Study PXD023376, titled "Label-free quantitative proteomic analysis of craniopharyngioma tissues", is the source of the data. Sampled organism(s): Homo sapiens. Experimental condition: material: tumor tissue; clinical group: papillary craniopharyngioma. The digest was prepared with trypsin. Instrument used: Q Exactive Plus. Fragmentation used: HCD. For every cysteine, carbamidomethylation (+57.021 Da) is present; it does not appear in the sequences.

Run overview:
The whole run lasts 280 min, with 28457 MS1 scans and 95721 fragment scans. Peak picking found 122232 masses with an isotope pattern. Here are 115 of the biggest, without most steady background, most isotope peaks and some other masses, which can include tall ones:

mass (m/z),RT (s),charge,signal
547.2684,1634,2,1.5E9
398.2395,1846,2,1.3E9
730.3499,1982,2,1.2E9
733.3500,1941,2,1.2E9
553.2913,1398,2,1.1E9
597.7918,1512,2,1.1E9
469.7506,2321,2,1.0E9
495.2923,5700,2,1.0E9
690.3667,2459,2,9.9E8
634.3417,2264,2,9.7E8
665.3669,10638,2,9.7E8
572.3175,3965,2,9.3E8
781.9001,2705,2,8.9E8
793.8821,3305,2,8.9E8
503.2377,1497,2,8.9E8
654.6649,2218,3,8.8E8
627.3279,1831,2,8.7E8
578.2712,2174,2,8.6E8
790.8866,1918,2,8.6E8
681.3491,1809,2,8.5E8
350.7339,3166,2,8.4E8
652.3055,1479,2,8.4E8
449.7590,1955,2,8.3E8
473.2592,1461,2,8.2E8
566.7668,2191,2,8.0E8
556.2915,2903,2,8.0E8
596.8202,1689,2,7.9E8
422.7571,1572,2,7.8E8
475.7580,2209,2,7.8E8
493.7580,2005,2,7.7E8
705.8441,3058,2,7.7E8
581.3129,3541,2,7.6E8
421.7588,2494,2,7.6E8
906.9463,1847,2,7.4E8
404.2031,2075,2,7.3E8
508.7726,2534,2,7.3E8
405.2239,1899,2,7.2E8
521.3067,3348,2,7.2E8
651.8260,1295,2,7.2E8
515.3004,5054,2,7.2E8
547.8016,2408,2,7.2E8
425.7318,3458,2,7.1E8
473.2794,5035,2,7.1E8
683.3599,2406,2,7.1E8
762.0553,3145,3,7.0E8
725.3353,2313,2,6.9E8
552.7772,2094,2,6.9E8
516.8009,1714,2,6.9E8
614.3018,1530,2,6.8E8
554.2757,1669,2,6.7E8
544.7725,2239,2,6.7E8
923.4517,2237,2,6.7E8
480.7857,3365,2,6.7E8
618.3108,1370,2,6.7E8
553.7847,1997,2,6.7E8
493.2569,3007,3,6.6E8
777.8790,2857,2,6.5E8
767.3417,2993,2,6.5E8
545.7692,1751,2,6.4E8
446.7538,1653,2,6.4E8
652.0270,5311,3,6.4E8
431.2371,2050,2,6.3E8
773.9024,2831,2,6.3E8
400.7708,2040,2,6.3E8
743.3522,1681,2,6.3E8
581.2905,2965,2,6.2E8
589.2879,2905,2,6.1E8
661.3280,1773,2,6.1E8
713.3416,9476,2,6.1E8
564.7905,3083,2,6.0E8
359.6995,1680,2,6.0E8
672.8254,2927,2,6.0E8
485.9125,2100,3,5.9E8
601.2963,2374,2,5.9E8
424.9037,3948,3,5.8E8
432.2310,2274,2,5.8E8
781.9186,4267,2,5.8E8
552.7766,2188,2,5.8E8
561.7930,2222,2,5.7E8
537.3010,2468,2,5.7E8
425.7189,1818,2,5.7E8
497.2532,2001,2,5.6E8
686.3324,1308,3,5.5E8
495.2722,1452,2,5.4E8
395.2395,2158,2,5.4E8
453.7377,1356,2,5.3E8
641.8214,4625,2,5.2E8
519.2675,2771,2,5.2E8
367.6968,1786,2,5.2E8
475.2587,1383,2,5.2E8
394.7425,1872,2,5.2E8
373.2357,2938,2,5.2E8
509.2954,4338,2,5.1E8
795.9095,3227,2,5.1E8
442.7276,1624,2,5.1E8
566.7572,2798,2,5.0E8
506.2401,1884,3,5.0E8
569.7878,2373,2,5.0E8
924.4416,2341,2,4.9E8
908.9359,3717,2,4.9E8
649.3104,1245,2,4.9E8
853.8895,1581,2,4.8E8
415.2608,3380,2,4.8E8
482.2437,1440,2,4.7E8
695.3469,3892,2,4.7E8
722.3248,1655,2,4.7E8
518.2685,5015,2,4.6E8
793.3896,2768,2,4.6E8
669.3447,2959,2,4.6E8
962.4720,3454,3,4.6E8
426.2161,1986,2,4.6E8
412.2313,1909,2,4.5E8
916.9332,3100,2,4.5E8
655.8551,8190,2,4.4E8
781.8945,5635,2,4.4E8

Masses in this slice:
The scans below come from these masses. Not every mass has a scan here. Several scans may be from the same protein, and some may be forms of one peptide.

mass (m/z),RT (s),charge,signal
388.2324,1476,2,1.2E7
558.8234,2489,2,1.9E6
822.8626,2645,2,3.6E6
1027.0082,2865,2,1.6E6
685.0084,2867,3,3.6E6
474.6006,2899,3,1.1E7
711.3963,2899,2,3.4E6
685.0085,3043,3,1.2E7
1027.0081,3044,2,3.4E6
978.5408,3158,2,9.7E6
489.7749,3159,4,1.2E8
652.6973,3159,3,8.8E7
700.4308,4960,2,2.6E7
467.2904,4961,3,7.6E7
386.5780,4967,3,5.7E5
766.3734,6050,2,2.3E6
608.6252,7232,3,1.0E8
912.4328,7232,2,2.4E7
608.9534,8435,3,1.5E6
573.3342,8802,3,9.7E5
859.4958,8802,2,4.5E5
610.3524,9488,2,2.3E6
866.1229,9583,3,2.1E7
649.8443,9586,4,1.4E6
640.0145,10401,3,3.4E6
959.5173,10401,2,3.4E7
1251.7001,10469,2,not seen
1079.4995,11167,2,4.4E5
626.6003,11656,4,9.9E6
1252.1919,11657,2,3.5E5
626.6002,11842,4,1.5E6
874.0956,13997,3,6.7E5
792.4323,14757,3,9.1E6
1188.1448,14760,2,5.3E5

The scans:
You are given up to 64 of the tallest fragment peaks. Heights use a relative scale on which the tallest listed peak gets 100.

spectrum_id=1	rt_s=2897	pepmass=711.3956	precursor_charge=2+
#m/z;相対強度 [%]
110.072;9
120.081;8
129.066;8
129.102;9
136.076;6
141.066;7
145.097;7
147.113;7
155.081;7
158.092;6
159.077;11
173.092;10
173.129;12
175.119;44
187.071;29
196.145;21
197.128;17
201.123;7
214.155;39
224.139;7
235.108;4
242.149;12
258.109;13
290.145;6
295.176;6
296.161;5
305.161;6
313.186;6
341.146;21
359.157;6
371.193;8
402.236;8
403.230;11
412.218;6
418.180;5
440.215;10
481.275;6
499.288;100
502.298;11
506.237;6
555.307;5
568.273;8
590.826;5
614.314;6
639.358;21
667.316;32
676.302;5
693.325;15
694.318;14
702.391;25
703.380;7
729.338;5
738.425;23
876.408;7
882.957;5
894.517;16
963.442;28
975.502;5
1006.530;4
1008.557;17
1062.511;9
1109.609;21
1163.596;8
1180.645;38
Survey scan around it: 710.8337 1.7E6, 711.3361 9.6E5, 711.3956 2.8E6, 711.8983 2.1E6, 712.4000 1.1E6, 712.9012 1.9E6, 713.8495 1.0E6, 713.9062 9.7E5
Interpreted peaks: 175.12 [y1+ +R], 290.15 [y2+ +D], 403.23 [y3+ +I], 502.30 [y4+ +V], 639.36 [y5+ +H], 738.43 [y6+ +V], 894.52 [y8+ +GV], 1008.56 [y9+ +N], 1109.61 [y10+ +T], 555.31 [y10++], 1180.65 [y11+ +A], 590.83 [y11++], 242.15 [b2+ +QI], 313.19 [b3+ +A], 158.09 [y1-NH3+], 224.14 [b2-H2O+], 295.18 [b3-H2O+], 296.16 [b3-NH3+], 568.27 [b6-NH3+], 214.16 [a2+], 702.39 [parent-H2O++], 145.10 [internal AT-CO], 155.08 [internal AT-H2O], 173.09 [internal AT], 110.07 [H immonium]
First choice: QIATNGVVHVIDR
Confidence: confident
Source protein: Periostin (POSTN, Q15063)

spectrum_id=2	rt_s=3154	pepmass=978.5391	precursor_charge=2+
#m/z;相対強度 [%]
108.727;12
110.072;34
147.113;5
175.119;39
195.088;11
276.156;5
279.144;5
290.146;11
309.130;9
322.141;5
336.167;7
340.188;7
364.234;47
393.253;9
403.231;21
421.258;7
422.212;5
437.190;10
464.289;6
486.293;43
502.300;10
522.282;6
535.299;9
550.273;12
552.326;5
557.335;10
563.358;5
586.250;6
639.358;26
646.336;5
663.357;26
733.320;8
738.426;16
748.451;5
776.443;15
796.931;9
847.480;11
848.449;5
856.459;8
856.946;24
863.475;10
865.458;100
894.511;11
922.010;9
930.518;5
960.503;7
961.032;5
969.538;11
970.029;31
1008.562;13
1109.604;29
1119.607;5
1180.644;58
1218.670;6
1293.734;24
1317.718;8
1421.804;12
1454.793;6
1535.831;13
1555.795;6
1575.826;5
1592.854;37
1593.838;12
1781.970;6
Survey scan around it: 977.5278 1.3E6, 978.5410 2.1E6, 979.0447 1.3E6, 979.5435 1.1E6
Compared with scan 1, this peptide measures about 534.29 Da heavier. The peaks in common include that scan's y3+, y4+, y5+, y6+, y8+, y9+, y10+ and y11+. Moved by the same mass: that scan's b2+ to 776.44 (b7+ here), b3+ to 847.48 (b8+ here).
Interpreted peaks: 175.12 [y1+ +R], 290.15 [y2+ +D], 403.23 [y3+ +I], 502.30 [y4+ +V], 639.36 [y5+ +H], 738.43 [y6+ +V], 894.51 [y8+ +GV], 1008.56 [y9+ +N], 1109.60 [y10+ +T], 1180.64 [y11+ +A], 1293.73 [y12+ +I], 1535.83 [y14+ +NQ], 1592.85 [y15+ +G], 796.93 [y15++], 865.46 [y16++ +H], 922.01 [y17++ +I], 364.23 [b3+ +IIH], 421.26 [b4+ +G], 535.30 [b5+ +N], 663.36 [b6+ +Q], 776.44 [b7+ +I], 847.48 [b8+ +A], 1218.67 [b12+], 1317.72 [b13+ +V], 1454.79 [b14+ +H], 1781.97 [b17+ +VID], 1575.83 [y15-NH3+], 856.46 [y16-H2O++], 856.95 [y16-NH3++], 646.34 [b6-NH3+], 930.52 [b9-H2O+], 748.45 [a7+], 969.54 [parent-H2O++], 970.03 [parent-NH3++], 195.09 [internal HG], 309.13 [internal HGN], 422.21 [internal IHGN], 437.19 [internal HGNQ], 110.07 [H immonium]
First choice: IIHGNQIATNGVVHVIDR
Confidence: confident
Source protein: Periostin (POSTN, Q15063)

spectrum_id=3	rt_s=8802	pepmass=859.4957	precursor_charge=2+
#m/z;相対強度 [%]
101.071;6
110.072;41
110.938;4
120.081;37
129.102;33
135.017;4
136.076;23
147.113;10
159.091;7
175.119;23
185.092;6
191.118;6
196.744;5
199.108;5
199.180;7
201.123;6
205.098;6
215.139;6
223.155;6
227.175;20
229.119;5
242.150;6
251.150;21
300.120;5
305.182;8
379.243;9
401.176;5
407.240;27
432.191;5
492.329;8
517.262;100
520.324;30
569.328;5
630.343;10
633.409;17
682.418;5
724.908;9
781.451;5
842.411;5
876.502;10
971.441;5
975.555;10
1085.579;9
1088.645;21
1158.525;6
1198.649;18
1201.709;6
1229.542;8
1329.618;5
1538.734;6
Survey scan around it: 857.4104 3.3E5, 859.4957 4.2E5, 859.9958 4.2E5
Interpreted peaks: 147.11 [y1+ +K], 305.18 [y3+ +SA], 517.26 [y5+ +PD], 630.34 [y6+ +I], 1085.58 [y10+], 724.91 [y13++ +HLI], 781.45 [y14++ +I], 407.24 [b4+], 520.32 [b5+ +L], 633.41 [b6+ +I], 876.50 [b8+ +DQ], 975.56 [b9+ +V], 1088.65 [b10+ +L], 201.12 [y2-NH3+], 129.10 [a2+], 379.24 [a4+], 492.33 [a5+], 199.18 [internal LI-CO], 223.16 [internal IH-CO], 227.18 [internal LI], 229.12 [internal ID], 251.15 [internal IH], 300.12 [internal PDS], 101.07 [Q immonium], 110.07 [H immonium]
First choice: GVIHLIDQVLIPDSAK
Confidence: confident
Source protein: Periostin (POSTN, Q15063)

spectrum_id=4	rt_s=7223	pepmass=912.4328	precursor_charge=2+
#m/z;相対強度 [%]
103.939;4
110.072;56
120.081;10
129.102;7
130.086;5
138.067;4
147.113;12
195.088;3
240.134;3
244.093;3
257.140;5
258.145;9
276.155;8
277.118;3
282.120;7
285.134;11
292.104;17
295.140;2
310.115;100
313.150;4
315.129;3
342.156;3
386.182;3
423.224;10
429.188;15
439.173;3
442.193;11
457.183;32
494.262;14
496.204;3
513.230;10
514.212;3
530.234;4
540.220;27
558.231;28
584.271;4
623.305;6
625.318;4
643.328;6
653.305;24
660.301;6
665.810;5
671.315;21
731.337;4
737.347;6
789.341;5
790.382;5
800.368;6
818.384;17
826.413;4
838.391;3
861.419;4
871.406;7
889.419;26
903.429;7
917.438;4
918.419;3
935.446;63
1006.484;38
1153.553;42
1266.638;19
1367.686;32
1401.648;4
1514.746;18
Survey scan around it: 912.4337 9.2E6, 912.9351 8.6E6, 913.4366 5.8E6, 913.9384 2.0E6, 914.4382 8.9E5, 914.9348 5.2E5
Interpreted peaks: 147.11 [y1+ +K], 276.16 [y2+ +E], 423.22 [y3+ +F], 494.26 [y4+ +A], 623.31 [y5+ +E], 737.35 [y6+ +N], 838.39 [y7+ +T], 935.45 [y8+ +P], 1006.48 [y9+ +A], 1153.55 [y10+ +F], 1266.64 [y11+ +L], 1367.69 [y12+ +T], 1514.75 [y13+ +F], 826.41 [y14++ +H], 310.12 [b3+ +DGH], 457.18 [b4+ +F], 558.23 [b5+ +T], 671.32 [b6+ +L], 818.38 [b7+ +F], 889.42 [b8+ +A], 665.81 [b12++], 1401.65 [b13+ +A], 129.10 [y1-H2O+], 130.09 [y1-NH3+], 258.15 [y2-H2O+], 917.44 [y8-H2O+], 918.42 [y8-NH3+], 292.10 [b3-H2O+], 439.17 [b4-H2O+], 540.22 [b5-H2O+], 653.31 [b6-H2O+], 800.37 [b7-H2O+], 871.41 [b8-H2O+], 282.12 [a3+], 429.19 [a4+], 530.23 [a5+], 903.43 [parent-H2O++], 195.09 [internal GH], 244.09 [internal NE], 257.14 [internal HF-CO], 277.12 [internal FE], 285.13 [internal HF], 295.14 [internal PTN-H2O], 313.15 [internal PTN], 315.13 [internal NEA], 342.16 [internal GHF], 386.18 [internal HFT], 442.19 [internal PTNE], 513.23 [internal PTNEA], 660.30 [internal PTNEAF], 110.07 [H immonium], 120.08 [F immonium]
First choice: DGHFTLFAPTNEAFEK
Confidence: confident
Source protein: Periostin (POSTN, Q15063)

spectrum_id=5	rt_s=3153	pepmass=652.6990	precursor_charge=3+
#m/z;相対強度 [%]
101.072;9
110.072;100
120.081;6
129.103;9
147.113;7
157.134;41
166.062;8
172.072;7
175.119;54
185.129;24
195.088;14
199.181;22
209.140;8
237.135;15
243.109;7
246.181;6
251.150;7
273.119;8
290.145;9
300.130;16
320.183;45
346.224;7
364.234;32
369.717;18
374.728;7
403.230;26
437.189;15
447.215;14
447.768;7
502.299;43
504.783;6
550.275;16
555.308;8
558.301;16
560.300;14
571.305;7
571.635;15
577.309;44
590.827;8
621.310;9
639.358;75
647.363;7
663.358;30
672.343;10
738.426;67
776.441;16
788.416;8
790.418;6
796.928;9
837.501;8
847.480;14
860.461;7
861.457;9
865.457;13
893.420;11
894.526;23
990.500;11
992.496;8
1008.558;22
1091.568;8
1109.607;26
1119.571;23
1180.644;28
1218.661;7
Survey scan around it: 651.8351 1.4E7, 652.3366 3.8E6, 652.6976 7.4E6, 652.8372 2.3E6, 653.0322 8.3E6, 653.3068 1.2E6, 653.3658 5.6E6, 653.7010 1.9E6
Same neutral mass as scan 2, in a different charge state and at about the same time. The peaks in common include scan 2's y4+, y5+, y6+, y9+, y10+, y11+, y15++ and y16++.
Interpreted peaks: 175.12 [y1+ +R], 290.15 [y2+ +D], 403.23 [y3+ +I], 502.30 [y4+ +V], 639.36 [y5+ +H], 320.18 [y5++], 738.43 [y6+ +V], 369.72 [y6++], 837.50 [y7+ +V], 1008.56 [y9+ +NG], 504.78 [y9++], 1109.61 [y10+ +T], 555.31 [y10++], 1180.64 [y11+ +A], 590.83 [y11++], 647.36 [y12++ +I], 796.93 [y15++ +GNQ], 865.46 [y16++ +H], 577.31 [y16+++], 364.23 [b3+ +IIH], 663.36 [b6+ +GNQ], 776.44 [b7+ +I], 847.48 [b8+ +A], 560.30 [b11++ +TNG], 1218.66 [b12+ +V], 273.12 [y2-NH3+], 788.42 [y15-NH3++], 346.22 [b3-H2O+], 199.18 [a2+], 157.13 [internal IA-CO], 172.07 [internal GN], 185.13 [internal IA], 195.09 [internal HG], 209.14 [internal VH-CO], 237.14 [internal VH], 243.11 [internal NQ], 251.15 [internal IH], 300.13 [internal GNQ], 437.19 [internal HGNQ], 101.07 [Q immonium], 110.07 [H immonium]
First choice: IIHGNQIATNGVVHVIDR
Confidence: confident
Source protein: Periostin (POSTN, Q15063)

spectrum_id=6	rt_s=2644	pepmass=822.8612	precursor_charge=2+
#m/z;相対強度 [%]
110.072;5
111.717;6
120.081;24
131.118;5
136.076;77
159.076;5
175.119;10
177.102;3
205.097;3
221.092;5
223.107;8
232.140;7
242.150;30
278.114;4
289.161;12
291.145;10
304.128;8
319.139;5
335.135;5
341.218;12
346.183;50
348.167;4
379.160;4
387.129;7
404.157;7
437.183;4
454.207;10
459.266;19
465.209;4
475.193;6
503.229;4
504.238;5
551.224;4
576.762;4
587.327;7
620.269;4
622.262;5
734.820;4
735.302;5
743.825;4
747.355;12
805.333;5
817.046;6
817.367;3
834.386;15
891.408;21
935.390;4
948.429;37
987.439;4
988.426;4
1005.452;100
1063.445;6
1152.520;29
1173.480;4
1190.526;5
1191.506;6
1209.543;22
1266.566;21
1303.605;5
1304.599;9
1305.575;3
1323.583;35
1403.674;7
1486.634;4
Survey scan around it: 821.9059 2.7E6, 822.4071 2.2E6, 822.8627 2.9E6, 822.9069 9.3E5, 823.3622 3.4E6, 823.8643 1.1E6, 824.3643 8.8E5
Interpreted peaks: 175.12 [y1+ +R], 232.14 [y2+ +G], 289.16 [y3+ +G], 346.18 [y4+ +G], 459.27 [y5+ +L], 587.33 [y6+ +Q], 747.36 [y7+ +C], 834.39 [y8+ +S], 891.41 [y9+ +G], 948.43 [y10+ +G], 1005.45 [y11+ +G], 503.23 [y11++], 1152.52 [y12+ +F], 576.76 [y12++], 1209.54 [y13+ +G], 1266.57 [y14+ +G], 1323.58 [y15+ +G], 1486.63 [y16+ +Y], 743.83 [y16++], 159.08 [b2+ +AS], 379.16 [b4+ +YG], 817.37 [y8-NH3+], 987.44 [y11-H2O+], 988.43 [y11-NH3+], 1305.58 [y15-H2O+], 734.82 [y16-H2O++], 304.13 [b3-H2O+], 475.19 [b6-H2O+], 622.26 [b7-H2O+], 177.10 [internal GF-CO], 205.10 [internal GF], 221.09 [internal YG], 242.15 [internal QL], 278.11 [internal YGG], 319.14 [internal GGGF], 335.14 [internal YGGG], 120.08 [F immonium], 136.08 [Y immonium]
First choice: ASYGGGFGGGSCQLGGGR
Confidence: confident
Source protein: Keratin, type I cytoskeletal 13 (KRT13, P13646) (or a close relative)

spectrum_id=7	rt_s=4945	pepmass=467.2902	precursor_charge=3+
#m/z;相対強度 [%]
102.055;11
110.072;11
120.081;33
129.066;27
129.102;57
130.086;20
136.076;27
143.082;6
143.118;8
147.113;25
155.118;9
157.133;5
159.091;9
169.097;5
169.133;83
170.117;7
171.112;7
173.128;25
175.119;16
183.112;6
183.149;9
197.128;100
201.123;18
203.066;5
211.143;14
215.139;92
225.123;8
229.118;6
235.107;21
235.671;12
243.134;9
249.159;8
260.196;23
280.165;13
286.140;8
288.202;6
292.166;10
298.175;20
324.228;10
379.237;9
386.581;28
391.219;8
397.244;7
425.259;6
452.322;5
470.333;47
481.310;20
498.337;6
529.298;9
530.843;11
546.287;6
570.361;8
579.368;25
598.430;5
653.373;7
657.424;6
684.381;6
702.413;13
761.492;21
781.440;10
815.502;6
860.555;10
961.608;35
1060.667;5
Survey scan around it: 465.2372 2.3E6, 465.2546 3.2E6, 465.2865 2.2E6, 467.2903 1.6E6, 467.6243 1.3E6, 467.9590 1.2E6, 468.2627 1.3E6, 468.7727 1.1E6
Interpreted peaks: 147.11 [y1+ +K], 260.20 [y2+ +I], 470.33 [y4+ +PI], 235.67 [y4++], 598.43 [y5+ +K], 761.49 [y6+ +Y], 860.56 [y7+ +V], 961.61 [y8+ +T], 481.31 [y8++], 1060.67 [y9+ +V], 530.84 [y9++], 579.37 [y10++ +P], 386.58 [y10+++], 243.13 [b2+ +EI], 129.10 [y1-H2O+], 130.09 [y1-NH3+], 452.32 [y4-H2O+], 570.36 [y10-H2O++], 225.12 [b2-H2O+], 102.06 [a1+], 215.14 [a2+], 280.17 [internal PVT-H2O], 298.18 [internal PVT], 324.23 [internal PII], 397.24 [internal PVTV], 136.08 [Y immonium]
First choice: EIPVTVYKPIIK
Confidence: confident
Source protein: a variant or close relative of Periostin (POSTN, Q15063)

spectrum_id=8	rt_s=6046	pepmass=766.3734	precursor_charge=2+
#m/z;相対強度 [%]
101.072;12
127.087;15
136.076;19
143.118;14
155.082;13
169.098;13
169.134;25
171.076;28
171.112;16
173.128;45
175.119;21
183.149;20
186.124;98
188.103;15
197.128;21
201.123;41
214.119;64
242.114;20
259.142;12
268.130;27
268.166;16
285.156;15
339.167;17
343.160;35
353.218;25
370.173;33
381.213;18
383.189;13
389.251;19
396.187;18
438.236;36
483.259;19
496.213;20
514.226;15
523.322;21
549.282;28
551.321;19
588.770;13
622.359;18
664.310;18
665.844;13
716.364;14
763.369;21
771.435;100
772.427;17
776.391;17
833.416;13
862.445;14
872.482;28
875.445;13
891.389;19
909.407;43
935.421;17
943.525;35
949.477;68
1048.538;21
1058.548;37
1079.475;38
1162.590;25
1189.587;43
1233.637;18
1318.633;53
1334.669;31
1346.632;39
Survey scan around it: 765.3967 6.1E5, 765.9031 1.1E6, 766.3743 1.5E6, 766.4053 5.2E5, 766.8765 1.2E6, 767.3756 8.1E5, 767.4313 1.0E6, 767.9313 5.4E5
Interpreted peaks: 175.12 [y1+ +R], 389.25 [y3+ +LT], 771.44 [y7+], 872.48 [y8+ +T], 943.53 [y9+ +A], 1058.55 [y10+ +D], 1189.59 [y11+ +M], 1318.63 [y12+ +E], 214.12 [b2+ +NV], 343.16 [b3+ +E], 259.14 [y2-NH3+], 186.12 [a2+], 268.17 [internal PGI]
First choice: NVEMDATPGIDLTR
Confidence: confident
Source protein: Keratin, type I cytoskeletal 13 (KRT13, P13646) (or a close relative)

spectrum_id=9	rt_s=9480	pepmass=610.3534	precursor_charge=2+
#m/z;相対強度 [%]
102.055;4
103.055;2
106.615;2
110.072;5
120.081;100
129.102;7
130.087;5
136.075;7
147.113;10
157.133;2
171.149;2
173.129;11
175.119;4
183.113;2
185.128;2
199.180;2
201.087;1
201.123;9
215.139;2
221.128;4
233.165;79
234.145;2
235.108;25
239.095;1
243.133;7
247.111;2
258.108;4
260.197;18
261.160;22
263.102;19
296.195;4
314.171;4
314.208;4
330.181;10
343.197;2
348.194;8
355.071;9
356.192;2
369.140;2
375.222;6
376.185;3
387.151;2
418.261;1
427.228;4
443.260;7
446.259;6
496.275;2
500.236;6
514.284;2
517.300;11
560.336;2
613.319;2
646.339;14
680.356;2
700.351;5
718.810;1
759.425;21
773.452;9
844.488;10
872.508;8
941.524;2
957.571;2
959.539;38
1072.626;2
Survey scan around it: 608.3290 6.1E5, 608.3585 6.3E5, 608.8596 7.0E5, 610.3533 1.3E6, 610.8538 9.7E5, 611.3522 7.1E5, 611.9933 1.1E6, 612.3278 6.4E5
Interpreted peaks: 147.11 [y1+ +K], 260.20 [y2+ +L], 375.22 [y3+ +D], 446.26 [y4+ +A], 517.30 [y5+ +A], 646.34 [y6+ +E], 759.43 [y7+ +L], 872.51 [y8+ +L], 959.54 [y9+ +S], 1072.63 [y10+ +L], 261.16 [b2+ +FL], 348.19 [b3+ +S], 129.10 [y1-H2O+], 130.09 [y1-NH3+], 941.52 [y9-H2O+], 330.18 [b3-H2O+], 443.26 [b4-H2O+], 233.17 [a2+], 173.13 [internal LS-CO], 183.11 [internal LS-H2O], 201.09 [internal EA], 201.12 [internal LS], 215.14 [internal LE-CO], 243.13 [internal LE], 258.11 [internal AAD], 296.20 [internal LSL-H2O], 314.17 [internal LEA], 314.21 [internal LSL], 387.15 [internal EAAD], 102.06 [E immonium], 120.08 [F immonium]
First choice: FLSLLEAADLK
Confidence: confident
Source protein: Periostin (POSTN, Q15063)

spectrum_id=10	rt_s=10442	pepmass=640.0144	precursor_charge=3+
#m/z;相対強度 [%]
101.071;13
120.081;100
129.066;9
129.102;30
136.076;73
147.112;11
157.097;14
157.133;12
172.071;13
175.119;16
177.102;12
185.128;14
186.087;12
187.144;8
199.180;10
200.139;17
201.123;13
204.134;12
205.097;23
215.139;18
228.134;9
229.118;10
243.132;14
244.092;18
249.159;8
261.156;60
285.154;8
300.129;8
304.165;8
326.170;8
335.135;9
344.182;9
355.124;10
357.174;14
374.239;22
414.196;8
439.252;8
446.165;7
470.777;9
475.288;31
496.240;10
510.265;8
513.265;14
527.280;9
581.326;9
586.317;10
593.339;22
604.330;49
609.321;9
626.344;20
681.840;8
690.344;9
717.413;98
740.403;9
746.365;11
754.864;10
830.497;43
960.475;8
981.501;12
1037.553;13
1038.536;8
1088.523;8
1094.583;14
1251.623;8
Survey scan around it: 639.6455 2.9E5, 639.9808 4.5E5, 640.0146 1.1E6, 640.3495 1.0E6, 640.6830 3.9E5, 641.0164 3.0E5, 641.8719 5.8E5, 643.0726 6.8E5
Interpreted peaks: 147.11 [y1+ +K], 204.13 [y2+ +G], 261.16 [y3+ +G], 374.24 [y4+ +I], 475.29 [y5+ +T], 604.33 [y6+ +E], 717.41 [y7+ +L], 830.50 [y8+ +I], 157.10 [b2+ +VG], 513.27 [b5+ +LNE], 626.34 [b6+ +L], 960.48 [b9+ +YNG], 1088.52 [b10+ +Q], 586.32 [y6-H2O+], 470.78 [y9-H2O++], 496.24 [b5-NH3+], 609.32 [b6-NH3+], 129.10 [a2+], 172.07 [internal NG], 186.09 [internal GQ], 187.14 [internal TI-CO], 200.14 [internal LN-CO], 215.14 [internal TI], 228.13 [internal LN], 243.13 [internal EL], 244.09 [internal NE], 285.15 [internal GLN], 300.13 [internal NGQ], 326.17 [internal LET-H2O], 335.14 [internal YNG], 344.18 [internal LET], 357.17 [internal LNE], 414.20 [internal GLNE], 101.07 [Q immonium], 136.08 [Y immonium]
First choice: VGLNELYNGQILETIGGK
Confidence: confident
Source protein: Periostin (POSTN, Q15063)

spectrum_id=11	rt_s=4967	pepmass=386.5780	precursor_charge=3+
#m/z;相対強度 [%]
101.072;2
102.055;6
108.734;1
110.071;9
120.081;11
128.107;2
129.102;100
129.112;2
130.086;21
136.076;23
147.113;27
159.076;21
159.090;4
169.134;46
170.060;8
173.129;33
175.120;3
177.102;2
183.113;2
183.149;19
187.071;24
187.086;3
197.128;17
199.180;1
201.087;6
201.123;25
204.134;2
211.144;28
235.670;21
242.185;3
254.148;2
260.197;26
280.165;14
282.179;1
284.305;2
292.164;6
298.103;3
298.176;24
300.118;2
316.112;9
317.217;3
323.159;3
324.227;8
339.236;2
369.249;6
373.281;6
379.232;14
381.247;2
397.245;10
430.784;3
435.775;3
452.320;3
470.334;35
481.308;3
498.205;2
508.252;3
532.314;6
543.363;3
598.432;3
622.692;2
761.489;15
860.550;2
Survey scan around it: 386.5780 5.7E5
Against scan 7, the neutral mass is about 242.14 Da lighter. Shared peaks include that scan's y1+, y2+, y4+, y4++, y5+, y6+ and y8++.
Interpreted peaks: 147.11 [y1+ +K], 260.20 [y2+ +I], 373.28 [y3+ +I], 470.33 [y4+ +P], 235.67 [y4++], 598.43 [y5+ +K], 761.49 [y6+ +Y], 381.25 [y6++], 430.78 [y7++ +V], 481.31 [y8++ +T], 197.13 [b2+ +PV], 298.18 [b3+ +T], 397.25 [b4+ +V], 129.10 [y1-H2O+], 130.09 [y1-NH3+], 242.19 [y2-H2O+], 452.32 [y4-H2O+], 280.17 [b3-H2O+], 379.23 [b4-H2O+], 169.13 [a2+], 369.25 [a4+], 173.13 [internal VT-CO], 183.11 [internal VT-H2O], 183.15 [internal PI-CO], 201.12 [internal VT], 211.14 [internal PI], 292.16 [internal YK], 324.23 [internal PII], 339.24 [internal KPI], 136.08 [Y immonium]
First choice: PVTVYKPIIK
Confidence: probable
Source protein: a variant or close relative of Periostin (POSTN, Q15063)

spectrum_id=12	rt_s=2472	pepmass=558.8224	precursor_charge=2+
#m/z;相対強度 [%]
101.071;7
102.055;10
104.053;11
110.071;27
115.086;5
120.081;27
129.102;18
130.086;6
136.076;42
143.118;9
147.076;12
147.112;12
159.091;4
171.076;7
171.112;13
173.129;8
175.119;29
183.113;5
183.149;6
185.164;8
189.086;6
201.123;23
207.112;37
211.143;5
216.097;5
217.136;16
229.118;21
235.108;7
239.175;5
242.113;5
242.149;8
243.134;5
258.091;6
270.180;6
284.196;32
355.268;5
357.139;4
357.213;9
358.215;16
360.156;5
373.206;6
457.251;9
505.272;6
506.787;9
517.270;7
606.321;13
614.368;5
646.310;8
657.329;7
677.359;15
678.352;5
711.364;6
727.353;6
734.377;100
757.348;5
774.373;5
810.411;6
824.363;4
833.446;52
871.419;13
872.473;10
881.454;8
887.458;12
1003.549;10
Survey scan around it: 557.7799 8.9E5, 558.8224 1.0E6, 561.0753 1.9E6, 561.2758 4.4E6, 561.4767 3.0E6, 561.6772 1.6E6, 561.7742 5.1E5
Interpreted peaks: 175.12 [y1+ +R], 505.27 [y4+ +TTQ], 606.32 [y5+ +T], 677.36 [y6+ +A], 734.38 [y7+ +G], 833.45 [y8+ +V], 1003.55 [y10+ +GI], 171.11 [b2+ +LG], 284.20 [b3+ +I], 143.12 [a2+], 270.18 [internal GIV], 101.07 [Q immonium]
First choice: LGIVGATTTQR
Confidence: confident
Source protein: Periostin (POSTN, Q15063)

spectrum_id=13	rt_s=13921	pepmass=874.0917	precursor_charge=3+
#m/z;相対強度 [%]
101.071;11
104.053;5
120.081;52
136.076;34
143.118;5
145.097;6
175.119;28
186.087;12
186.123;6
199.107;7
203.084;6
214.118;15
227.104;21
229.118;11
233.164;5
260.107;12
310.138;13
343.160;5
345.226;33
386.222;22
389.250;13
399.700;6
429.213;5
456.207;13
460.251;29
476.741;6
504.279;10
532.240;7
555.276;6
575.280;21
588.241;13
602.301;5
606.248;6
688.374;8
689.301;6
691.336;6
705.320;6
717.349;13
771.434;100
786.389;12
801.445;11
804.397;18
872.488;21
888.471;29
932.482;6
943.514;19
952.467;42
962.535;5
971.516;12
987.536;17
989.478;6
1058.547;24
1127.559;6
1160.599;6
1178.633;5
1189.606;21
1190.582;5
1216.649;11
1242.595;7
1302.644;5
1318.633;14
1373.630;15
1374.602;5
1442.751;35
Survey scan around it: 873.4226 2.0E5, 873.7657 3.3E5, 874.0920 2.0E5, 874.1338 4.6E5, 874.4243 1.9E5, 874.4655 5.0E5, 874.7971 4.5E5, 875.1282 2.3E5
Against scan 8, the neutral mass is about 1088.52 Da heavier. Shared peaks include scan 8's y1+, y3+, y7+, y8+, y9+, y10+, y11+ and y12+. Shifted by that mass: that scan's b2+ to 1302.64 (b12+ here).
Interpreted peaks: 175.12 [y1+ +R], 389.25 [y3+ +LT], 504.28 [y4+ +D], 771.43 [y7+ +PGI], 386.22 [y7++], 872.49 [y8+ +T], 943.51 [y9+ +A], 1058.55 [y10+ +D], 1189.61 [y11+ +M], 1318.63 [y12+ +E], 606.25 [b5+], 705.32 [b6+ +V], 804.40 [b7+ +V], 989.48 [b9+ +GQ], 1302.64 [b12+ +VN(deam)V], 186.12 [y3-H2O++], 588.24 [b5-H2O+], 786.39 [b7-H2O+], 186.09 [internal GQ], 199.11 [internal TP], 229.12 [internal VE], 343.16 [internal QVN(deam)], 101.07 [Q immonium], 104.05 [M immonium], 120.08 [F immonium]
First choice: EFSNQVVGQVN(deam)VEMDATPGIDLTR
Confidence: likely
Other contenders: EFSNQVVGQVNVEMDATPGIDLTR at M+1, unlikely
Source protein: Keratin, type I cytoskeletal 13 (KRT13, P13646) (or a close relative)

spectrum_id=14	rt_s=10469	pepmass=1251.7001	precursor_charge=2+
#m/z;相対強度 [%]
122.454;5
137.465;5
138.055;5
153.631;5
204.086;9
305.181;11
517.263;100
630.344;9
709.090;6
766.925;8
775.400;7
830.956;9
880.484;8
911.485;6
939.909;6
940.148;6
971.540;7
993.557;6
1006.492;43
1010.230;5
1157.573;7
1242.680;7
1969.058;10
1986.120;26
Against scan 3, the neutral mass is about 784.41 Da heavier. Recurring here: scan 3's y3+, y5+ and y6+.
Interpreted peaks: 305.18 [y3+ +SAK], 517.26 [y5+ +PD], 630.34 [y6+ +I], 766.93 [b14++], 830.96 [b15++ +Q], 880.48 [b16++ +V], 1986.12 [b18+ +LI], 993.56 [b18++], 1242.68 [parent-H2O++]
First choice: KDIVTNNGVIHLIDQVLIPDSAK
Confidence: probable
Source protein: Periostin (POSTN, Q15063)

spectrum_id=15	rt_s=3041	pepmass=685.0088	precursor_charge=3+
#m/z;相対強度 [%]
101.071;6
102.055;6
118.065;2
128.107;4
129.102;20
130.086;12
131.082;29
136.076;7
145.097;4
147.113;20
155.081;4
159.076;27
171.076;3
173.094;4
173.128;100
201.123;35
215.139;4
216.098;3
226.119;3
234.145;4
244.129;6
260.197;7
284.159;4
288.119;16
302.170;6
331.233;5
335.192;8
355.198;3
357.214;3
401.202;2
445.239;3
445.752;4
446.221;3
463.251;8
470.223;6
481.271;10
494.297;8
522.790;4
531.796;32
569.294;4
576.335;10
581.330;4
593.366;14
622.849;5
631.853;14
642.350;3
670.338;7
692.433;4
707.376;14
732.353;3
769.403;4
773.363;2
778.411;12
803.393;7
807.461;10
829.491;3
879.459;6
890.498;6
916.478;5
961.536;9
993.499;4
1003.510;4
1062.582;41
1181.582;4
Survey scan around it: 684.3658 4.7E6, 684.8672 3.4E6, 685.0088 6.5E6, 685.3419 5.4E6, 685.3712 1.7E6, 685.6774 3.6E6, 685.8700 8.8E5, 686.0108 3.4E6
Interpreted peaks: 147.11 [y1+ +K], 234.15 [y2+ +S], 335.19 [y3+ +T], 463.25 [y4+ +Q], 576.34 [y5+ +I], 707.38 [y6+ +M], 778.41 [y7+ +A], 879.46 [y8+ +T], 993.50 [y9+ +N], 1181.58 [y11+ +ST], 769.40 [y14++ +KEV], 159.08 [b2+ +SA], 288.12 [b3+ +E], 401.20 [b4+ +L], 773.36 [b7+ +N(deam)KE], 129.10 [y1-H2O+], 130.09 [y1-NH3+], 445.24 [y4-H2O+], 446.22 [y4-NH3+], 131.08 [a2+], 357.21 [internal LN(deam)K], 101.07 [Q immonium], 102.06 [E immonium]
First choice: SAELN(deam)KEVSTNTAMIQTSK
Confidence: probable
Source protein: Keratin, type I cytoskeletal 13 (KRT13, P13646) (or a close relative)

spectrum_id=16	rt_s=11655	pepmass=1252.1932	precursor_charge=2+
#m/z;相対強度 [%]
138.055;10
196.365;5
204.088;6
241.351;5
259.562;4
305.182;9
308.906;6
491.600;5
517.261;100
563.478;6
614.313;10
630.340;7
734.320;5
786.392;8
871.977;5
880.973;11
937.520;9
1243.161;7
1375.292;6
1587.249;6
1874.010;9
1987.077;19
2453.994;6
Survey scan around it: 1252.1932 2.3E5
Against scan 14, this peptide measures about 0.99 Da heavier. Recurring here: that scan's y3+, y5+ and y6+. Shifted by that mass, divided by the ion's charge: scan 14's b16++ to 880.97, b18+ to 1987.08.
Interpreted peaks: 305.18 [y3+ +SAK], 517.26 [y5+ +PD], 630.34 [y6+ +I], 786.39 [b7+], 880.97 [b16++], 1874.01 [b17+ +L], 937.52 [b17++], 1987.08 [b18+ +I], 871.98 [b16-H2O++], 1243.16 [parent-H2O++]
First choice: KDIVTNN(deam)GVIHLIDQVLIPDSAK
Confidence: possible
Source protein: Periostin (POSTN, Q15063), if the peptide is right

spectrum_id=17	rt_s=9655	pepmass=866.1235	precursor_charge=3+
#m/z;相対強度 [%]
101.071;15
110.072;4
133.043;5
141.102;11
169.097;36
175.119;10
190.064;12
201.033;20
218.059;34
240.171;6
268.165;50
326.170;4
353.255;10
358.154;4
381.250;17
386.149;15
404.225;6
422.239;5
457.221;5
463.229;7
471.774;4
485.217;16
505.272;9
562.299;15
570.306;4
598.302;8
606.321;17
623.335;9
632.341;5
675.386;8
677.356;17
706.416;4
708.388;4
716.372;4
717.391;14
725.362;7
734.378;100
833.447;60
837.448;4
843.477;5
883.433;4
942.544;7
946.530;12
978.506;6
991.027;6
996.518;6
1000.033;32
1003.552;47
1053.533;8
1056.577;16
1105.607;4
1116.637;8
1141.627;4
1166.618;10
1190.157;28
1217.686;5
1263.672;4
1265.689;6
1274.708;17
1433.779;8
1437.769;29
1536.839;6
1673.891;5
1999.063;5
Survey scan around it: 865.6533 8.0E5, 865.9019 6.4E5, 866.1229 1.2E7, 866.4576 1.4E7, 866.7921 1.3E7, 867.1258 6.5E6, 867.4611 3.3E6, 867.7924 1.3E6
Compared with scan 12, the neutral mass is about 1479.72 Da heavier. Recurring here: that scan's y1+, y4+, y5+, y6+, y7+, y8+ and y10+.
Interpreted peaks: 175.12 [y1+ +R], 404.23 [y3+ +TQ], 505.27 [y4+ +T], 606.32 [y5+ +T], 677.36 [y6+ +A], 734.38 [y7+ +G], 833.45 [y8+ +V], 946.53 [y9+ +I], 1003.55 [y10+ +G], 1116.64 [y11+ +L], 1217.69 [y12+ +T], 1274.71 [y13+ +G], 1437.77 [y14+ +Y], 1536.84 [y15+ +V], 1673.89 [y16+ +H], 837.45 [y16++], 1999.06 [y19+ +PID], 1000.03 [y19++], 1056.58 [y20++ +L], 1141.63 [y22++ +AV], 1190.16 [y23++ +P], 218.06 [b2+ +GC], 386.15 [b4+ +PA], 485.22 [b5+ +V], 598.30 [b6+ +L], 716.37 [y7-H2O+], 991.03 [y19-H2O++], 190.06 [a2+], 358.15 [a4+], 457.22 [a5+], 570.31 [a6+], 141.10 [internal PA-CO], 169.10 [internal PA], 268.17 [internal PAV], 326.17 [internal PID], 381.25 [internal PAVL], 463.23 [internal PIDH], 562.30 [internal PIDHV], 725.36 [internal PIDHVY], 101.07 [Q immonium], 110.07 [H immonium], 133.04 [C(cam) immonium]
First choice: GCPAVLPIDHVYGTLGIVGATTTQR
Confidence: confident
Source protein: Periostin (POSTN, Q15063)

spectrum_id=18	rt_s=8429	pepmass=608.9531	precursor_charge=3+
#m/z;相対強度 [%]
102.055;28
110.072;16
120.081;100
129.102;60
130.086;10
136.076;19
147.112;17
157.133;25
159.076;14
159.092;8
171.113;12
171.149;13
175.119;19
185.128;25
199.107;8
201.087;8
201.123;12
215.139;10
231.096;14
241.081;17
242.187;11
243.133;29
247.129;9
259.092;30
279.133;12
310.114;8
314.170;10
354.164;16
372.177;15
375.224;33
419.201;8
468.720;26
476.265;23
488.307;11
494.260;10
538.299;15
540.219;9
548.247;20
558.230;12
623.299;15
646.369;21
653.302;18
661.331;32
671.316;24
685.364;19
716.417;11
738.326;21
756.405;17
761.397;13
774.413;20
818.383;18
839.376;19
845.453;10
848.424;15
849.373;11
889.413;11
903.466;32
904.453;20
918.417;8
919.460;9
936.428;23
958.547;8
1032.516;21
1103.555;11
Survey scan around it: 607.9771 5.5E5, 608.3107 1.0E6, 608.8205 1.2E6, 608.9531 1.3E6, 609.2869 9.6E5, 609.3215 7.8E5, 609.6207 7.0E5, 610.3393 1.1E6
Compared with scan 4, this peptide measures about 0.99 Da heavier. Recurring here: scan 4's b3+, b5+, b6+, b7+, b8+, y1+, y4+ and y5+. Shifted by that mass: scan 4's y6+ to 738.33, y7+ to 839.38, y8+ to 936.43.
Interpreted peaks: 147.11 [y1+ +K], 494.26 [y4+ +AFE], 623.30 [y5+ +E], 738.33 [y6+ +N(deam)], 839.38 [y7+ +T], 936.43 [y8+ +P], 468.72 [y8++], 310.11 [b3+ +DGH], 558.23 [b5+ +FT], 671.32 [b6+ +L], 818.38 [b7+ +F], 889.41 [b8+ +A], 129.10 [y1-H2O+], 130.09 [y1-NH3+], 918.42 [y8-H2O+], 540.22 [b5-H2O+], 653.30 [b6-H2O+], 102.06 [E immonium], 110.07 [H immonium], 120.08 [F immonium]
First choice: DGHFTLFAPTN(deam)EAFEK
Confidence: confident
Source protein: Periostin (POSTN, Q15063)

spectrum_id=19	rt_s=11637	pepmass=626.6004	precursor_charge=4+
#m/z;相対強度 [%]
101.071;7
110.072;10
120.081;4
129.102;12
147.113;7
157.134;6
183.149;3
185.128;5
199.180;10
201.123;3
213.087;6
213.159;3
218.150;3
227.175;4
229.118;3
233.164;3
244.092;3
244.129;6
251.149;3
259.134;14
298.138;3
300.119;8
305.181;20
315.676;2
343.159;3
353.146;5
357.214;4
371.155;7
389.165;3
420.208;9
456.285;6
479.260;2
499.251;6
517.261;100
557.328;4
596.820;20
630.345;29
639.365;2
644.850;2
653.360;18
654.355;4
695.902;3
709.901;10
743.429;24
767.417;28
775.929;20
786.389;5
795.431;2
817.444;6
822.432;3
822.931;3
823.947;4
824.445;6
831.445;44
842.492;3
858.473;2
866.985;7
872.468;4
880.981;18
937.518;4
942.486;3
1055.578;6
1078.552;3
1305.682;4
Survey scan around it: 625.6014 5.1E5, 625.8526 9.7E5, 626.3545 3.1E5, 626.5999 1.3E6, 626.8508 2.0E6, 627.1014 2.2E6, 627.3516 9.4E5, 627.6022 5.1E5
Relative to scan 14, the neutral mass is about 0.99 Da heavier. The peaks in common include that scan's y3+, y5+ and y6+. Moved by the same mass, divided by the ion's charge: scan 14's b14++ to 767.42, b15++ to 831.45, b16++ to 880.98.
Interpreted peaks: 147.11 [y1+ +K], 218.15 [y2+ +A], 305.18 [y3+ +S], 420.21 [y4+ +D], 517.26 [y5+ +P], 259.13 [y5++], 630.35 [y6+ +I], 315.68 [y6++], 743.43 [y7+ +L], 842.49 [y8+ +V], 244.13 [b2+ +KD], 357.21 [b3+ +I], 456.29 [b4+ +V], 557.33 [b5+ +T], 942.49 [b9+], 1055.58 [b10+ +I], 596.82 [b11++ +H], 653.36 [b12++ +L], 709.90 [b13++ +I], 767.42 [b14++ +D], 831.45 [b15++ +Q], 880.98 [b16++ +V], 937.52 [b17++ +L], 129.10 [y1-H2O+], 201.12 [y2-NH3+], 499.25 [y5-H2O+], 644.85 [b12-NH3++], 822.93 [b15-NH3++], 872.47 [b16-NH3++], 199.18 [internal LI-CO], 213.09 [internal PD], 213.16 [internal IV], 227.18 [internal LI], 229.12 [internal DI], 244.09 [internal DQ], 251.15 [internal IH], 300.12 [internal PDS], 343.16 [internal DQV], 371.16 [internal PDSA], 479.26 [internal HLID], 101.07 [Q immonium], 110.07 [H immonium]
First choice: KDIVTNN(deam)GVIHLIDQVLIPDSAK
Confidence: likely
Other contenders: KDIVTN(deam)NGVIHLIDQVLIPDSAK, unlikely
Source protein: Periostin (POSTN, Q15063)

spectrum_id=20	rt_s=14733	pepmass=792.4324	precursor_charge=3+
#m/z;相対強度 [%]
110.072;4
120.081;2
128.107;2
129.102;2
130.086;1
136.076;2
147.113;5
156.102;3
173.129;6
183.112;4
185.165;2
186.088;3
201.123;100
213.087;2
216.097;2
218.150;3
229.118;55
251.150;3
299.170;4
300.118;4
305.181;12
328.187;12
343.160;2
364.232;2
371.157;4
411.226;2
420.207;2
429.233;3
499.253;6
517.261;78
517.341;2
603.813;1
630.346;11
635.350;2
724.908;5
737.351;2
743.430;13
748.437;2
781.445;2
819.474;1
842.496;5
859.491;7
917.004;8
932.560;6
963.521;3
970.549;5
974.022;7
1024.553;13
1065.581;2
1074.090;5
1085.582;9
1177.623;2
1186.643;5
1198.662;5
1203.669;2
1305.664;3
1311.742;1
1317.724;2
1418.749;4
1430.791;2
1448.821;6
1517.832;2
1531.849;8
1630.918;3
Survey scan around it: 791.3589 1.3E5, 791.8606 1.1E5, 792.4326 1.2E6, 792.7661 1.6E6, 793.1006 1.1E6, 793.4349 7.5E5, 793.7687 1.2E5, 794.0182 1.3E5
Against scan 14, the neutral mass is about 127.11 Da lighter. Recurring here: that scan's y3+, y5+ and y6+.
Interpreted peaks: 147.11 [y1+ +K], 218.15 [y2+ +A], 305.18 [y3+ +S], 420.21 [y4+ +D], 517.26 [y5+ +P], 630.35 [y6+ +I], 743.43 [y7+ +L], 842.50 [y8+ +V], 970.55 [y9+ +Q], 1085.58 [y10+ +D], 1198.66 [y11+ +I], 1311.74 [y12+ +L], 1448.82 [y13+ +H], 724.91 [y13++], 781.45 [y14++ +I], 859.49 [y16++ +GV], 917.00 [y17++ +N(deam)], 974.02 [y18++ +N], 1024.55 [y19++ +T], 1074.09 [y20++ +V], 229.12 [b2+ +DI], 328.19 [b3+ +V], 429.23 [b4+ +T], 1177.62 [b11+], 129.10 [y1-H2O+], 130.09 [y1-NH3+], 499.25 [y5-H2O+], 1430.79 [y13-H2O+], 1065.58 [y20-NH3++], 411.23 [b4-H2O+], 201.12 [a2+], 213.09 [internal PD], 216.10 [internal TN], 251.15 [internal IH], 300.12 [internal PDS], 343.16 [internal DQV], 364.23 [internal IHL], 371.16 [internal PDSA], 110.07 [H immonium]
First choice: DIVTNN(deam)GVIHLIDQVLIPDSAK
Confidence: confident
Source protein: Periostin (POSTN, Q15063)

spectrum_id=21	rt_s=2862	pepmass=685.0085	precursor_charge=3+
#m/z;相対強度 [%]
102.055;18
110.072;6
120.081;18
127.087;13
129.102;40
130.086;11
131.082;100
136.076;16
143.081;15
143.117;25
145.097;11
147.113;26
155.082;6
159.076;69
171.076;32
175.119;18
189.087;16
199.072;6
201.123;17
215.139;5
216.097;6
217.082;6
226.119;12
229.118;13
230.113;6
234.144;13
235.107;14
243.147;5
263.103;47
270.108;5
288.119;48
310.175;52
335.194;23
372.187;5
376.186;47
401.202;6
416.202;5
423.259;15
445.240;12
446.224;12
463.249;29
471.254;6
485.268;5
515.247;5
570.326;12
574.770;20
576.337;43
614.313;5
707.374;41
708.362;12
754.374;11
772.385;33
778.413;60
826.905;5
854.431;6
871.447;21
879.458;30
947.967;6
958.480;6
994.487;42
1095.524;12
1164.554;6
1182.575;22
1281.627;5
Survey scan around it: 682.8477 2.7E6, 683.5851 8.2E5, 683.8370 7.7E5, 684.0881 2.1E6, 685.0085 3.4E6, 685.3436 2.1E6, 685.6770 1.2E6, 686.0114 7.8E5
The same precursor as scan 15, but 3 min earlier. A modification may sit on another residue here, which would move the fragments between the two sites. The peaks in common include scan 15's y1+, y2+, y3+, y4+, y5+, y6+, y7+ and y8+.
Interpreted peaks: 147.11 [y1+ +K], 234.14 [y2+ +S], 335.19 [y3+ +T], 463.25 [y4+ +Q], 576.34 [y5+ +I], 707.37 [y6+ +M], 778.41 [y7+ +A], 879.46 [y8+ +T], 994.49 [y9+ +N(deam)], 1095.52 [y10+ +T], 1182.58 [y11+ +S], 1281.63 [y12+ +V], 826.91 [y15++ +NKE], 947.97 [y17++ +EL], 159.08 [b2+ +SA], 288.12 [b3+ +E], 401.20 [b4+ +L], 515.25 [b5+ +N], 772.39 [b7+ +KE], 871.45 [b8+ +V], 958.48 [b9+ +S], 129.10 [y1-H2O+], 130.09 [y1-NH3+], 445.24 [y4-H2O+], 446.22 [y4-NH3+], 1164.55 [y11-H2O+], 270.11 [b3-H2O+], 754.37 [b7-H2O+], 854.43 [b8-NH3+], 131.08 [a2+], 171.08 [internal ST-H2O], 189.09 [internal ST], 199.07 [internal TN(deam)-H2O], 201.12 [internal EV-CO], 217.08 [internal TN(deam)], 229.12 [internal EV], 230.11 [internal QT], 243.15 [internal NK], 372.19 [internal NKE], 471.25 [internal NKEV], 485.27 [internal ELNK], 102.06 [E immonium]
First choice: SAELNKEVSTN(deam)TAMIQTSK
Confidence: confident
Source protein: Keratin, type I cytoskeletal 13 (KRT13, P13646) (or a close relative)

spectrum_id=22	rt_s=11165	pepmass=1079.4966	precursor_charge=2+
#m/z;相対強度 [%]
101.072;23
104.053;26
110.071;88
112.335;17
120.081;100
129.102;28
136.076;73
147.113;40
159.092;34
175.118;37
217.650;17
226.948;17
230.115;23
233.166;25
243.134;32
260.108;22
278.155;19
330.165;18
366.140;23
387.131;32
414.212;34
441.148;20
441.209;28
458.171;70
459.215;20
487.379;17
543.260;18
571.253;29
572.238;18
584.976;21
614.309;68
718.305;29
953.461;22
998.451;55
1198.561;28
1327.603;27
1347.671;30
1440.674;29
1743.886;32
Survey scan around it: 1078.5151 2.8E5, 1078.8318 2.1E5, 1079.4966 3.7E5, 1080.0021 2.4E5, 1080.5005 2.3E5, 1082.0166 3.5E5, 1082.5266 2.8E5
Interpreted peaks: 147.11 [y1+ +K], 278.16 [y2+ +M], 441.21 [y3+ +Y], 998.45 [y8+], 1198.56 [y10+ +SL], 1327.60 [y11+ +E], 1440.67 [y12+ +I], 330.17 [b3+ +TDL], 459.22 [b4+ +E], 718.31 [b6+ +MQ], 129.10 [y1-H2O+], 572.24 [b5-H2O+], 101.07 [Q immonium], 104.05 [M immonium], 136.08 [Y immonium]
First choice: TDLEMQIESLN(deam)EELAYMK
Confidence: probable
Source protein: Keratin, type I cytoskeletal 13 (KRT13, P13646) (or a close relative)

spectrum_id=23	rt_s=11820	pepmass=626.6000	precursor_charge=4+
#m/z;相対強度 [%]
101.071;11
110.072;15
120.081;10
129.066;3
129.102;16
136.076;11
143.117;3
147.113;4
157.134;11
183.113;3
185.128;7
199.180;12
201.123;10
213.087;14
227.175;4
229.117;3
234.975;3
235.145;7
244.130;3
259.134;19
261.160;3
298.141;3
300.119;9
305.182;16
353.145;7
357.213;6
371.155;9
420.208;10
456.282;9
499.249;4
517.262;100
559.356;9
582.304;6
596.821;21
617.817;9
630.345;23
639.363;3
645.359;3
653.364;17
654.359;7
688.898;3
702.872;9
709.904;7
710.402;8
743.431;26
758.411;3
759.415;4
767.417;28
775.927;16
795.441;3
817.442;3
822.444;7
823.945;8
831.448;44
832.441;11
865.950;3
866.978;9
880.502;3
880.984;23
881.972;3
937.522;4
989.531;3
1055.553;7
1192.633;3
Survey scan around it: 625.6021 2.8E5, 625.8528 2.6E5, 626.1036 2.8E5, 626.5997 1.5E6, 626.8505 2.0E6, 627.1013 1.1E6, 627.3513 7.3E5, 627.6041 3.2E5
Relative to scan 14, this peptide measures about 0.99 Da heavier. Recurring here: that scan's y3+, y5+ and y6+. Shifted by that mass, divided by the ion's charge: scan 14's b14++ to 767.42, b15++ to 831.45, b16++ to 880.98.
Interpreted peaks: 147.11 [y1+ +K], 305.18 [y3+ +SA], 420.21 [y4+ +D], 517.26 [y5+ +P], 259.13 [y5++], 630.35 [y6+ +I], 743.43 [y7+ +L], 244.13 [b2+ +KD], 357.21 [b3+ +I], 456.28 [b4+ +V], 1192.63 [b11+], 596.82 [b11++], 653.36 [b12++ +L], 709.90 [b13++ +I], 767.42 [b14++ +D], 831.45 [b15++ +Q], 880.98 [b16++ +V], 937.52 [b17++ +L], 129.10 [y1-H2O+], 201.12 [y2-NH3+], 499.25 [y5-H2O+], 758.41 [b14-H2O++], 822.44 [b15-H2O++], 199.18 [internal LI-CO], 213.09 [internal PD], 227.18 [internal LI], 229.12 [internal DI], 300.12 [internal PDS], 371.16 [internal PDSA], 101.07 [Q immonium], 110.07 [H immonium], 710.40 [b13++ isotope]
First choice: KDIVTNN(deam)GVIHLIDQVLIPDSAK
Confidence: likely
Other contenders: KDIVTN(deam)NGVIHLIDQVLIPDSAK, unlikely
Source protein: Periostin (POSTN, Q15063)

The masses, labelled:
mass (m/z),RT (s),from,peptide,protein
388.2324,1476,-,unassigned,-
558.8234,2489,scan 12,LGIVGATTTQR,POSTN
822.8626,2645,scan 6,ASYGGGFGGGSCQLGGGR,KRT13 (or a close relative)
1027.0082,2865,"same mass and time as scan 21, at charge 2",SAELNKEVSTN(deam)TAMIQTSK,KRT13 (or a close relative)
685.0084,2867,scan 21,SAELNKEVSTN(deam)TAMIQTSK,KRT13 (or a close relative)
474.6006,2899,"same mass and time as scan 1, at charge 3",QIATNGVVHVIDR,POSTN
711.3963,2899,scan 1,QIATNGVVHVIDR,POSTN
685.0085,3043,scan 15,SAELN(deam)KEVSTNTAMIQTSK,KRT13 (or a close relative)
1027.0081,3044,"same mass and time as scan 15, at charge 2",SAELN(deam)KEVSTNTAMIQTSK,KRT13 (or a close relative)
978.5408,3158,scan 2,IIHGNQIATNGVVHVIDR,POSTN
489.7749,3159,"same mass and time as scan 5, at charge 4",IIHGNQIATNGVVHVIDR,POSTN
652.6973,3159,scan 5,IIHGNQIATNGVVHVIDR,POSTN
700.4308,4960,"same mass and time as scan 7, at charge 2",EIPVTVYKPIIK,a variant or close relative of POSTN
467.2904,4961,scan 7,EIPVTVYKPIIK,a variant or close relative of POSTN
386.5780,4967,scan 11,PVTVYKPIIK,a variant or close relative of POSTN
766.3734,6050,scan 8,NVEMDATPGIDLTR,KRT13 (or a close relative)
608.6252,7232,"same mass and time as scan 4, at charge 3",DGHFTLFAPTNEAFEK,POSTN
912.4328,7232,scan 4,DGHFTLFAPTNEAFEK,POSTN
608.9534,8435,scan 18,DGHFTLFAPTN(deam)EAFEK,POSTN
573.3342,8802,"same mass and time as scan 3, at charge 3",GVIHLIDQVLIPDSAK,POSTN
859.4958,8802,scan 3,GVIHLIDQVLIPDSAK,POSTN
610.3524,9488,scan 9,FLSLLEAADLK,POSTN
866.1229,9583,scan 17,GCPAVLPIDHVYGTLGIVGATTTQR,POSTN
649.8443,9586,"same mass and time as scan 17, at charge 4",GCPAVLPIDHVYGTLGIVGATTTQR,POSTN
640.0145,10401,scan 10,VGLNELYNGQILETIGGK,POSTN
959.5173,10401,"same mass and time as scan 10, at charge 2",VGLNELYNGQILETIGGK,POSTN
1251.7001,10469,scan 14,KDIVTNNGVIHLIDQVLIPDSAK,POSTN
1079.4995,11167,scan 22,TDLEMQIESLN(deam)EELAYMK,KRT13 (or a close relative)
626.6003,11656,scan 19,KDIVTNN(deam)GVIHLIDQVLIPDSAK (site uncertain),POSTN
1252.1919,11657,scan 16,KDIVTNN(deam)GVIHLIDQVLIPDSAK (uncertain),"POSTN, if the peptide is right"
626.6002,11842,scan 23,KDIVTNN(deam)GVIHLIDQVLIPDSAK (site uncertain),POSTN
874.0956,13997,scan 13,EFSNQVVGQVN(deam)VEMDATPGIDLTR (uncertain),KRT13 (or a close relative)
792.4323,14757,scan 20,DIVTNN(deam)GVIHLIDQVLIPDSAK,POSTN
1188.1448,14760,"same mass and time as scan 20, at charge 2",DIVTNN(deam)GVIHLIDQVLIPDSAK,POSTN

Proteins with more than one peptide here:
- Scans 1, 2, 3, 4, 5, 7, 9, 10, 11, 12, 14, 17, 18, 19, 20 and 23: 12 peptides of Periostin (POSTN, Q15063) or of its close relatives. Scan 16 may belong here too.
- Scans 6, 8, 13, 15, 21 and 22: 5 peptides of Keratin, type I cytoskeletal 13 (KRT13, P13646). These scans cover residues 10-27, 223-240, 249-272 and 300-318 of its 458 residues. 1 of the peptides could also come from a close relative.